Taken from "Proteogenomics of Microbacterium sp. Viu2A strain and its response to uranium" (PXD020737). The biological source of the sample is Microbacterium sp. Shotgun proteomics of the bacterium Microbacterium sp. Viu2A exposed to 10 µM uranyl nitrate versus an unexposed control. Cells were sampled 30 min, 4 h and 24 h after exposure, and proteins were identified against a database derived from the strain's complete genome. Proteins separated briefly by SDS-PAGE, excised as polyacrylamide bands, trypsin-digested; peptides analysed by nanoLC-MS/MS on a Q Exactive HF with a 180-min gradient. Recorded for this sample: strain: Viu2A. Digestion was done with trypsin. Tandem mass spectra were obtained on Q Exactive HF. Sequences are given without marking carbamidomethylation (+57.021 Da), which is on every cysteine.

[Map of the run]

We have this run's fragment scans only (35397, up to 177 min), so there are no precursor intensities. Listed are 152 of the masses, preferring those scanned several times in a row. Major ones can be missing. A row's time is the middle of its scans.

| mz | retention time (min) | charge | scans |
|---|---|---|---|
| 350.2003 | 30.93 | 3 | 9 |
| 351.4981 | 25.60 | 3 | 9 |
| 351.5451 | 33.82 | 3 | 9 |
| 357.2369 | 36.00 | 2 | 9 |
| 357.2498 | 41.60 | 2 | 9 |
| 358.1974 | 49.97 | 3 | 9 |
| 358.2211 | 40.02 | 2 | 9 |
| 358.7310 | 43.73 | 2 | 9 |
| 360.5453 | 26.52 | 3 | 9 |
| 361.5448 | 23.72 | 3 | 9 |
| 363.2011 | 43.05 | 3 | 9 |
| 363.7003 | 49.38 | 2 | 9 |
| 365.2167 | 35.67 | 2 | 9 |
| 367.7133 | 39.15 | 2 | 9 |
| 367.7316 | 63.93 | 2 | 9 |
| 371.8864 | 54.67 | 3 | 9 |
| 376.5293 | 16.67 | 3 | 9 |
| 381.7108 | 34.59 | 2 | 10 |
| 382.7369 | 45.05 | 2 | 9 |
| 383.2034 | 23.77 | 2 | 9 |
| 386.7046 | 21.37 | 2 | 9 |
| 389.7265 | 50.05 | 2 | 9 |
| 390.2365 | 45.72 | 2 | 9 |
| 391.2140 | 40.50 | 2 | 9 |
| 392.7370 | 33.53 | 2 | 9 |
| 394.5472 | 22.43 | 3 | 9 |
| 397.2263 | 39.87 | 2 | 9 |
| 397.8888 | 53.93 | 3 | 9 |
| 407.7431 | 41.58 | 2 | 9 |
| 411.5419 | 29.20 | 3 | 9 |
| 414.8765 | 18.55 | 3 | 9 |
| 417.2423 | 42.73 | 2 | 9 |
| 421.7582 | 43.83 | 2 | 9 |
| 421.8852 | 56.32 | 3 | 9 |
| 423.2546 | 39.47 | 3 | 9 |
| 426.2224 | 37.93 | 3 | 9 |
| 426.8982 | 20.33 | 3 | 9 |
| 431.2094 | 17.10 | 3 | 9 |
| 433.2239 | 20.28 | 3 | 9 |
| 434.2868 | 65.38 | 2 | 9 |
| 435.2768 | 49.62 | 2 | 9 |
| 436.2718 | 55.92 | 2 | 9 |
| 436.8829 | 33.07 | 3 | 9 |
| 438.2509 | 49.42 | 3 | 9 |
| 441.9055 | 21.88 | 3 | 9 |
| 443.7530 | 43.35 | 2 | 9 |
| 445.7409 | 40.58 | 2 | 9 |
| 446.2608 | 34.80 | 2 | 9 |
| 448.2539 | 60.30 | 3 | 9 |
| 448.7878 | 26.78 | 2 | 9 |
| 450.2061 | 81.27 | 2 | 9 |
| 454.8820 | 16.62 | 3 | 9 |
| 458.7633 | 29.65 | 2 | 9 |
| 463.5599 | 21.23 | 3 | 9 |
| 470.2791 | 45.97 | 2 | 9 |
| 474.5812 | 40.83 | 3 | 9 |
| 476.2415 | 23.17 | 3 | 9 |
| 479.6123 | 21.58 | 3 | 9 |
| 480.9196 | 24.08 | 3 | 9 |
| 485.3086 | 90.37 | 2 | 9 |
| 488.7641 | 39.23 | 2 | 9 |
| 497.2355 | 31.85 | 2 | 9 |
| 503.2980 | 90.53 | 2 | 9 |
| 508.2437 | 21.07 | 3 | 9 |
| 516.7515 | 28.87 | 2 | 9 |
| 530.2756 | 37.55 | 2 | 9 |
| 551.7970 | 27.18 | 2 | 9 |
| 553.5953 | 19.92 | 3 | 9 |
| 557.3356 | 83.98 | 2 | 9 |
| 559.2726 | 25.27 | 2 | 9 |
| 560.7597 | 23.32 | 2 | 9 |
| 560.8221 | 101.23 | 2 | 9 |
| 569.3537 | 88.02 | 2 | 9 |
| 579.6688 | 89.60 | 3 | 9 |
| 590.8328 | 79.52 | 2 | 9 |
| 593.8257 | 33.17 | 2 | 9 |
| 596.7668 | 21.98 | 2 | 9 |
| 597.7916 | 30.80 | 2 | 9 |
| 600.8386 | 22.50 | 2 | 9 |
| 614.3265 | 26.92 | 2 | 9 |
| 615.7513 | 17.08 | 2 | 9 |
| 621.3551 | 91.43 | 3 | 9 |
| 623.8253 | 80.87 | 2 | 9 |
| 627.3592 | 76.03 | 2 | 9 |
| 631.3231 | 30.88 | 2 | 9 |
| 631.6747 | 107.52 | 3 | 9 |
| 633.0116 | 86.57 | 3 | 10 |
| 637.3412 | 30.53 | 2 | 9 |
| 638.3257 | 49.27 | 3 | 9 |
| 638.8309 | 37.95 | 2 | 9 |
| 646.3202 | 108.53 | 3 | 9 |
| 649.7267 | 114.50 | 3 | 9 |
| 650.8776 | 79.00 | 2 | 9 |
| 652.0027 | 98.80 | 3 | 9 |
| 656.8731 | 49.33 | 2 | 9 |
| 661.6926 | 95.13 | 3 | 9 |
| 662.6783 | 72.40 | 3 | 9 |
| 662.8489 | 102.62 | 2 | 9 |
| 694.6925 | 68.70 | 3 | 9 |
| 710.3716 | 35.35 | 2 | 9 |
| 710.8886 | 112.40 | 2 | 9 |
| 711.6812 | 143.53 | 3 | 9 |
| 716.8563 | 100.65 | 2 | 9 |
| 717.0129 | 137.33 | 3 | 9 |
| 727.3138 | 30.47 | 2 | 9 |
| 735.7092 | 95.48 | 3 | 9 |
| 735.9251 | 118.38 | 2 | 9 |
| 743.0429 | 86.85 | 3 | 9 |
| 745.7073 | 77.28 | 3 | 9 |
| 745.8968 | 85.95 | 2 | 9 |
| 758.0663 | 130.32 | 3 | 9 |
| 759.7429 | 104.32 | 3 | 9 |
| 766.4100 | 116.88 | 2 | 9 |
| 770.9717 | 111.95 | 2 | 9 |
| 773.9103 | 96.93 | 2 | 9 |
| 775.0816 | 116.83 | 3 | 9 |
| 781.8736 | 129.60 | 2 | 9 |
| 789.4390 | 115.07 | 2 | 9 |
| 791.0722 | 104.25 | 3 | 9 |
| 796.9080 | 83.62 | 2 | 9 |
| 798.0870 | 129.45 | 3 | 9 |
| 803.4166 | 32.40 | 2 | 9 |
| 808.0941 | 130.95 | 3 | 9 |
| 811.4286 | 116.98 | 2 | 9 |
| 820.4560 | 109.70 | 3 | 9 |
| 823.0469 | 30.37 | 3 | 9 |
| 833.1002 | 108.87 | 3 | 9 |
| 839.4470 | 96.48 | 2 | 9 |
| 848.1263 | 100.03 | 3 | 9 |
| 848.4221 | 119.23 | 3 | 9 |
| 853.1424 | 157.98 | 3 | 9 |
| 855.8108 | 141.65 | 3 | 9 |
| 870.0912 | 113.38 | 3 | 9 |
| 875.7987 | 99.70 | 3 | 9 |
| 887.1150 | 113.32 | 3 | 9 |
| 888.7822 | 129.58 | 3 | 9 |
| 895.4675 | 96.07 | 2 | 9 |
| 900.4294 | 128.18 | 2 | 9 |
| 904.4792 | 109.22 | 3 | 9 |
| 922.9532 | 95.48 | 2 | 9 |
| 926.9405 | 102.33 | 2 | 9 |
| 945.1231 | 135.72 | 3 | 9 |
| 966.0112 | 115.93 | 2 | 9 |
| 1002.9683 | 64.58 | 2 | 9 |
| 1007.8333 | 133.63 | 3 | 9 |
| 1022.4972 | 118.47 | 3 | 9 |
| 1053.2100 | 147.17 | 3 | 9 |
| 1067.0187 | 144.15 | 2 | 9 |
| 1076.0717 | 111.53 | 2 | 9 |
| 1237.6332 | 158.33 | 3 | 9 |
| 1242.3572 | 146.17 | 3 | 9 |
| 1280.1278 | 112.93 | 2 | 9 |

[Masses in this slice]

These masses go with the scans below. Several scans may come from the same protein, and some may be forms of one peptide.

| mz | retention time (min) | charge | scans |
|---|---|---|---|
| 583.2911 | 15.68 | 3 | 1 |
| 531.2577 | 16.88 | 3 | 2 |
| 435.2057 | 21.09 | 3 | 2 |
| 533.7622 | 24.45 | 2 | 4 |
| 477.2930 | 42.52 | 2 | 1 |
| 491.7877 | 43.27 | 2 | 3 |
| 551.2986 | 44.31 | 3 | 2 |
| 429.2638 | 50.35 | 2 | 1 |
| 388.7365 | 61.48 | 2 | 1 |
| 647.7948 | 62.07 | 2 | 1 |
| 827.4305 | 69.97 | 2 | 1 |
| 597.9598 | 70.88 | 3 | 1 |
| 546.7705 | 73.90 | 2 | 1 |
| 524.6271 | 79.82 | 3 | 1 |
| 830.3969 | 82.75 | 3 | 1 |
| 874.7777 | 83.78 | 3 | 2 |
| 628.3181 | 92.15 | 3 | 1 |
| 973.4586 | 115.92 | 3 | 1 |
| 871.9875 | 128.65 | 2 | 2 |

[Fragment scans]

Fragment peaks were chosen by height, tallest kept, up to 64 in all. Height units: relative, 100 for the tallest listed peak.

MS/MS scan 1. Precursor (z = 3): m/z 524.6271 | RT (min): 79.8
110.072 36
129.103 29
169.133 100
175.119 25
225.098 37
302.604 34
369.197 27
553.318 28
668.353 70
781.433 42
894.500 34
Fragment matches:
ion	m/z
y6	668.353
y7	781.433
internal SH	225.098
imm H	110.072
y8	894.500
y5	553.318
y3	369.197
y1	175.119
Candidates, best first:
  SGPVLSHLIDLAHGR, probability 0.90
Protein: Aminopeptidase (MLI01_27680, A0A4Y4BD97, Microbacterium maritypicum)

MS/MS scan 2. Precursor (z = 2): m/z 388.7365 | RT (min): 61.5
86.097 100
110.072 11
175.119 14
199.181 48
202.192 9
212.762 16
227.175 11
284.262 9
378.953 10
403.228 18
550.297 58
Fragment matches:
ion	m/z
imm L/I	86.097
y5	550.297
a2	199.181
b2	227.175
Candidates, best first:
  IIAGFQK, probability 0.60
Protein: ABC transporter substrate-binding protein (MTE01_11760, A0A4Y3QJA6, Microbacterium testaceum), if the peptide is right

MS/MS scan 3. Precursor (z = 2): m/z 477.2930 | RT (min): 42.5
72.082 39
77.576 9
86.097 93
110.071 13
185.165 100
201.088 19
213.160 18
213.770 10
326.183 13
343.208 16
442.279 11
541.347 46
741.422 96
Fragment matches:
ion	m/z
a2	185.165
y7	741.422
imm L/I	86.097
y5	541.347
imm V	72.082
internal AE	201.088
b2	213.160
y3	343.208
y3-NH3	326.183
y4	442.279
Candidates, best first:
  VIAEVVPAR, probability 0.99
Protein: L-threonine 3-dehydrogenase (F6W70_09925, A0AAD3X5K5, Microbacterium maritypicum)

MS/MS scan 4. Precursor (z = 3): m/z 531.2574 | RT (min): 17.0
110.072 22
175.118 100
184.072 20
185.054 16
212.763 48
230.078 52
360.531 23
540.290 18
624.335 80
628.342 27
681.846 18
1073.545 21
Fragment matches:
ion	m/z
y1	175.118
y12(2+)	624.335
b2	230.078
y6	628.342
imm H	110.072
y10(2+)	540.290
y13(2+)	681.846
Candidates, best first:
  NDDPAHASRPGAIDR, probability 0.90
Protein: 3-oxoacyl-[acyl-carrier-protein] synthase 2 (F6W70_09200, A0A4Y4B8S5, Microbacterium maritypicum)

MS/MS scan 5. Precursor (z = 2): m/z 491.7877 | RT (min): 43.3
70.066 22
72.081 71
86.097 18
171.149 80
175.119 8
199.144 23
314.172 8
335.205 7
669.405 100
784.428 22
Fragment matches:
ion	m/z
y6	669.405
a2	171.149
imm V	72.081
b2	199.144
imm P	70.066
y7	784.428
imm L/I	86.097
b3	314.172
y1	175.119
y6(2+)	335.205
Candidates, best first:
  VVDPQVGLR, probability 0.90
Protein: Deoxyguanosinetriphosphate triphosphohydrolase (F6W70_09465, A0AAD4A0A5, Microbacterium maritypicum)

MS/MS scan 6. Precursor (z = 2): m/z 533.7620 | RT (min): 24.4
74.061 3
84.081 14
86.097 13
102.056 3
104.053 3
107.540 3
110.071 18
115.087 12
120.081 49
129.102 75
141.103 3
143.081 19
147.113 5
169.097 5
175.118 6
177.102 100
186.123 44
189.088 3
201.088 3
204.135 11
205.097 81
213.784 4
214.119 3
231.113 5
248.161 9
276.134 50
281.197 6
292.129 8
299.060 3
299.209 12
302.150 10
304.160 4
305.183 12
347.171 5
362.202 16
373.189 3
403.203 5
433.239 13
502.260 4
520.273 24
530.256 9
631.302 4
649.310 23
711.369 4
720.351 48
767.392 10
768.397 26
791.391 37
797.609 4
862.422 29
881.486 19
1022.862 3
Fragment matches:
ion	m/z
a2	177.102
b2	205.097
y1-H2O	129.102
b3	276.134
imm F	120.081
y8	720.351
y2-H2O	186.123
y9	791.391
y10	862.422
y6	520.273
y7	649.310
internal AA	143.081
y4	362.202
imm K-NH3	84.081
y5	433.239
y3	305.183
internal AA-CO	115.087
y2	204.135
b4	347.171
y1	147.113
y7-H2O	631.302
y6-H2O	502.260
imm T	74.061
internal AE	201.088
imm E	102.056
internal AAA	214.119
Candidates, best first:
  GFAAAESAGTGK, probability 0.99
Protein: L-threonine 3-dehydrogenase (F6W70_09925, A0AAD3X5K5, Microbacterium maritypicum)

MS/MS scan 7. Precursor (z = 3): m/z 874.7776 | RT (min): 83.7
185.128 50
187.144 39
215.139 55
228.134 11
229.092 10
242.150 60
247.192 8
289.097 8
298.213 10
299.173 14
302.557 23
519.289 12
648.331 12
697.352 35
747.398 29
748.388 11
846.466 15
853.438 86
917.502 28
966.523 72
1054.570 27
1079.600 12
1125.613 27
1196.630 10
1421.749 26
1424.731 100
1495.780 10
Fragment matches:
ion	m/z
y14	1424.731
internal LQ	242.150
b2	185.128
y7	747.398
y9	917.502
y11	1125.613
y10	1054.570
y8	846.466
internal LQG	299.173
y6	648.331
y5	519.289
y15(2+)	748.388
y15	1495.780
y12	1196.630
b3	298.213
internal CQ	289.097
Candidates, best first:
  AILQGLDAGCQAPMAAHAVVEGSSIR, probability 0.90
Protein: Porphobilinogen deaminase (hemC1, A0A4Y4B9M8, Microbacterium maritypicum)

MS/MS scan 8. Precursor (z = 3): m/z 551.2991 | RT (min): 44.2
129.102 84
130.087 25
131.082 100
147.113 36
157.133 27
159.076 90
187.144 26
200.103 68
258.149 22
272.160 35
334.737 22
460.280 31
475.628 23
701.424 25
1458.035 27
Fragment matches:
ion	m/z
a2	131.082
b2	159.076
y1-H2O	129.102
internal AQ	200.103
y1	147.113
b3	272.160
y4	460.280
y1-NH3	130.087
y7	701.424
y2-H2O	258.149
Candidates, best first:
  SALAQAQSGHVAAALEK, probability 0.90
Protein: Porphobilinogen deaminase (hemC1, A0A4Y4B9M8, Microbacterium maritypicum)

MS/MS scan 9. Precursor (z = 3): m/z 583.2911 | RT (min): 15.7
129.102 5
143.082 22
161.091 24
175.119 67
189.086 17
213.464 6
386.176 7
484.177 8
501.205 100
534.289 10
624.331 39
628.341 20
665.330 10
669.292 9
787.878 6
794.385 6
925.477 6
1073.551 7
Compared with scan 4, this peptide measures about 156.10 Da heavier. The peaks in common include that scan's y1, y6 and y12(2+). Moved by the same mass: scan 4's b2 to 386.176 (b3 here).
Fragment matches:
ion	m/z
b4	501.205
y1	175.119
y12(2+)	624.331
y6	628.341
b6	669.292
b4-NH3	484.177
b3	386.176
y9-NH3	925.477
Candidates, best first:
  RNDDPAHASRPGAIDR, probability 0.90
Protein: 3-oxoacyl-[acyl-carrier-protein] synthase 2 (F6W70_09200, A0A4Y4B8S5, Microbacterium maritypicum)

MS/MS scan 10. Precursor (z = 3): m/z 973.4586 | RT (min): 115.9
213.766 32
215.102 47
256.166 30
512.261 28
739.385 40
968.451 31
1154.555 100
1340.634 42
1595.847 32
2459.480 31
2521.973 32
Fragment matches:
ion	m/z
y11	1154.555
b2	215.102
y12	1340.634
y7	739.385
y9	968.451
y4	512.261
Candidates, best first:
  DVTTGQFLDIAEESAWSVNDGGLHAER isolated at M+1, probability 0.60
Protein: Putative polyprenyl synthetase (MLI01_10950, A0A4Y4B729, Microbacterium maritypicum), if the peptide is right

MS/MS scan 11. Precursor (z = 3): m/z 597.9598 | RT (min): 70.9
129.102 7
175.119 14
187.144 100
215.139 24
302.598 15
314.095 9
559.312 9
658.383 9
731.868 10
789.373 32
Fragment matches:
ion	m/z
a2	187.144
y13(2+)	789.373
b2	215.139
y1	175.119
y12(2+)	731.868
Candidates, best first:
  TLDSEITEITENRDR, probability 0.60
Protein: DNA repair protein RecN (recN, A0A4Y4BCY9, Microbacterium maritypicum), if the peptide is right

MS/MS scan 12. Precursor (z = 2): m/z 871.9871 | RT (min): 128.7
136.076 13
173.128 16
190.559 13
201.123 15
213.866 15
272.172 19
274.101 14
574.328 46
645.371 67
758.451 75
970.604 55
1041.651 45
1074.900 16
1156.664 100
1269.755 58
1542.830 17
Fragment matches:
ion	m/z
y12	1156.664
y8	758.451
y7	645.371
y13	1269.755
y10	970.604
y6	574.328
y11	1041.651
y16	1542.830
a2	173.128
b2	201.123
internal SGE	274.101
Candidates, best first:
  VTSGELDAVILAAAGLSR, probability 0.90
Protein: Porphobilinogen deaminase (hemC1, A0A4Y4B9M8, Microbacterium maritypicum)

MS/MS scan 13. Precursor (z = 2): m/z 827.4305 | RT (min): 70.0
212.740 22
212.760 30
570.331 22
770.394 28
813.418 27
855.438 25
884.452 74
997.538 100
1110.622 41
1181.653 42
Fragment matches: no assignments
Candidates, best first: no confident match

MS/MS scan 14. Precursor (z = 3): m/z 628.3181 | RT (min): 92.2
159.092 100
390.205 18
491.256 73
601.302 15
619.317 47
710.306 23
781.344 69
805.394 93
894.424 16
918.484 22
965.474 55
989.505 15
Fragment matches:
ion	m/z
imm W	159.092
y7	805.394
y5	491.256
b8	781.344
b10	965.474
y6	619.317
b7	710.306
y8	918.484
y4	390.205
b9	894.424
y9	989.505
y6-H2O	601.302
Candidates, best first:
  AHGSLDEALALWQTGSAR, probability 0.90
Protein: DNA repair protein RecN (recN, A0A4Y4BCY9, Microbacterium maritypicum)

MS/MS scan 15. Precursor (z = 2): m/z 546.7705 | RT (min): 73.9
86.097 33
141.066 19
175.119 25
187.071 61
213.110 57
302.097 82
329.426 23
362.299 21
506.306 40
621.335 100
Fragment matches:
ion	m/z
y5	621.335
b3	302.097
b2	187.071
y4	506.306
imm L/I	86.097
y1	175.119
Candidates, best first:
  ADDAVDLFAR, probability 0.99
Protein: Glycoside hydrolase family 1 protein (F6W70_04565, A0AAD3X3M7, Microbacterium maritypicum)

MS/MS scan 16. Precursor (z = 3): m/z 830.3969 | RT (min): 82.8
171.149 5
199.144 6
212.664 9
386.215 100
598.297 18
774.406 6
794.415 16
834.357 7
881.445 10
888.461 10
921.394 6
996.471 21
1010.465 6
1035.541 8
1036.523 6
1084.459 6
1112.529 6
Fragment matches:
ion	m/z
y4	386.215
y10	996.471
y6	598.297
y8	794.415
y9	881.445
b9	1010.465
Candidates, best first:
  ASLDATCKYPWTVDSPVPDPGGR, probability 0.90
Protein: Deoxyguanosinetriphosphate triphosphohydrolase (F6W70_09465, A0AAD4A0A5, Microbacterium maritypicum)

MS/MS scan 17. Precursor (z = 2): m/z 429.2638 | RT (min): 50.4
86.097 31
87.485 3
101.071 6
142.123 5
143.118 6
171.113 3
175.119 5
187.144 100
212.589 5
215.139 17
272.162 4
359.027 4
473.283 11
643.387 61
Fragment matches:
ion	m/z
a2	187.144
y6	643.387
imm L/I	86.097
b2	215.139
y4	473.283
imm Q	101.071
internal IG-CO	143.118
y1	175.119
b3	272.162
internal IG	171.113
Candidates, best first:
  TIGLGLQR, probability 0.98
Protein: L-threonine 3-dehydrogenase (F6W70_09925, A0AAD3X5K5, Microbacterium maritypicum)

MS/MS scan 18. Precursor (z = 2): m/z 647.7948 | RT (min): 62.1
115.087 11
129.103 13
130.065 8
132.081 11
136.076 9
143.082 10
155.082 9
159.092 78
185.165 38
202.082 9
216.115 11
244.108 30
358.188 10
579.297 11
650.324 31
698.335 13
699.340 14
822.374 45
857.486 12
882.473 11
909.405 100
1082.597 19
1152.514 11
Fragment matches:
ion	m/z
y9	909.405
imm W	159.092
y8	822.374
y6	650.324
internal GW	244.108
internal GW-CO	216.115
a2	115.087
y11	1152.514
y5	579.297
b2	143.082
Candidates, best first:
  AAGWSGDAEAFGR, probability 0.90
Protein: Putative polyprenyl synthetase (MLI01_10950, A0A4Y4B729, Microbacterium maritypicum)

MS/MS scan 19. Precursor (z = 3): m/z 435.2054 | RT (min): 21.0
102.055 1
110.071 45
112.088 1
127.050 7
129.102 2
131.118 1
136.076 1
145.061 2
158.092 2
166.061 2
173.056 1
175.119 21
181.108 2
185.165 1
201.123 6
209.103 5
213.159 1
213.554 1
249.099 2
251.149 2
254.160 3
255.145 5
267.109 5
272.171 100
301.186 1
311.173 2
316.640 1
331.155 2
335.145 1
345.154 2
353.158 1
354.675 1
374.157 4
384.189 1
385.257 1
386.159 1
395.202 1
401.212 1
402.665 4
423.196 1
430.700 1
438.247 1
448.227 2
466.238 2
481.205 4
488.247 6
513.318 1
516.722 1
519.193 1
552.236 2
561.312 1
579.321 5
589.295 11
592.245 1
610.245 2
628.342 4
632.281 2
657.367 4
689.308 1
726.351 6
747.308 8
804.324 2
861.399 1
Fragment matches:
ion	m/z
y2	272.171
imm H	110.071
y1	175.119
y2-NH3	255.145
internal HE	267.109
internal HDLD	481.205
b7(2+)	402.665
y2-H2O	254.160
internal IH	251.149
a2	145.061
b6(2+)	345.154
b7	804.324
internal HE-H2O	249.099
b5	552.236
y1-NH3	158.092
imm E	102.055
b4	423.196
b2	173.056
b9(2+)	516.722
internal HEHD	519.193
imm R-NH3	112.088
b6	689.308
a4	395.202
Candidates, best first:
  GDIHEHDLDPR, probability 0.99
Protein: Anthranilate phosphoribosyltransferase (trpD, A0AAD3X5Z5, Microbacterium maritypicum)
Likely interfering peptide: HAGSILHTSPER (3+, m/z 435.56): b2 209.103, b4 353.158, y3 401.212, b5 466.238, y4 488.247, b6 579.321, y5 589.295, y6 726.351

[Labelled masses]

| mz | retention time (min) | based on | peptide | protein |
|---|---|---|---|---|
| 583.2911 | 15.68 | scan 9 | RNDDPAHASRPGAIDR | 3-oxoacyl-[acyl-carrier-protein] synthase 2 (A0A4Y4B8S5) |
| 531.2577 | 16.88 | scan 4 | NDDPAHASRPGAIDR | 3-oxoacyl-[acyl-carrier-protein] synthase 2 (A0A4Y4B8S5) |
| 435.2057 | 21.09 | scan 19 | GDIHEHDLDPR | trpD |
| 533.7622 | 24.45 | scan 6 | GFAAAESAGTGK | L-threonine 3-dehydrogenase (A0AAD3X5K5) |
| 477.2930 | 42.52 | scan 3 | VIAEVVPAR | L-threonine 3-dehydrogenase (A0AAD3X5K5) |
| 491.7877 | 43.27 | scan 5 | VVDPQVGLR | Deoxyguanosinetriphosphate triphosphohydrolase (A0AAD4A0A5) |
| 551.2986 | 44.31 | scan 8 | SALAQAQSGHVAAALEK | hemC1 |
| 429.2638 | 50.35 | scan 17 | TIGLGLQR | L-threonine 3-dehydrogenase (A0AAD3X5K5) |
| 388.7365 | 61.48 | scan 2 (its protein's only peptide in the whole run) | IIAGFQK (uncertain) | ABC transporter substrate-binding protein (A0A4Y3QJA6), if the peptide is right (rests on one peptide) |
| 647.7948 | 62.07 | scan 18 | AAGWSGDAEAFGR | Putative polyprenyl synthetase (A0A4Y4B729) |
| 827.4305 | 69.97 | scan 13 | unassigned | - |
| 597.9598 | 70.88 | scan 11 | TLDSEITEITENRDR (uncertain) | recN, if the peptide is right |
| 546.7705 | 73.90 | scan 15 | ADDAVDLFAR | Glycoside hydrolase family 1 protein (A0AAD3X3M7) |
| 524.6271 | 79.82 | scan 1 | SGPVLSHLIDLAHGR | Aminopeptidase (A0A4Y4BD97) |
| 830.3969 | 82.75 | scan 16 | ASLDATCKYPWTVDSPVPDPGGR | Deoxyguanosinetriphosphate triphosphohydrolase (A0AAD4A0A5) |
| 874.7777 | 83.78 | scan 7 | AILQGLDAGCQAPMAAHAVVEGSSIR | hemC1 |
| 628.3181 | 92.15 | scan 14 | AHGSLDEALALWQTGSAR | recN |
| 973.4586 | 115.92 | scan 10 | DVTTGQFLDIAEESAWSVNDGGLHAER isolated at M+1 (uncertain) | Putative polyprenyl synthetase (A0A4Y4B729), if the peptide is right |
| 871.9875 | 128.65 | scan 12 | VTSGELDAVILAAAGLSR | hemC1 |

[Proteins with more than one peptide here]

- Scans 3, 6 and 17: 3 peptides of L-threonine 3-dehydrogenase (F6W70_09925, A0AAD3X5K5, Microbacterium maritypicum). These scans cover residues 110-117, 315-323 and 328-339 of its 347 residues.
- Scans 4 and 9: 2 peptides of 3-oxoacyl-[acyl-carrier-protein] synthase 2 (F6W70_09200, A0A4Y4B8S5, Microbacterium maritypicum). These scans cover residues 210-225 of its 412 residues.
- Scans 5 and 16: 2 peptides of Deoxyguanosinetriphosphate triphosphohydrolase (F6W70_09465, A0AAD4A0A5, Microbacterium maritypicum). These scans cover residues 2-10 and 158-180 of its 461 residues.
- Scans 7, 8 and 12: 3 peptides of Porphobilinogen deaminase (hemC1, A0A4Y4B9M8, Microbacterium maritypicum). These scans cover residues 12-28, 156-173 and 232-257 of its 331 residues.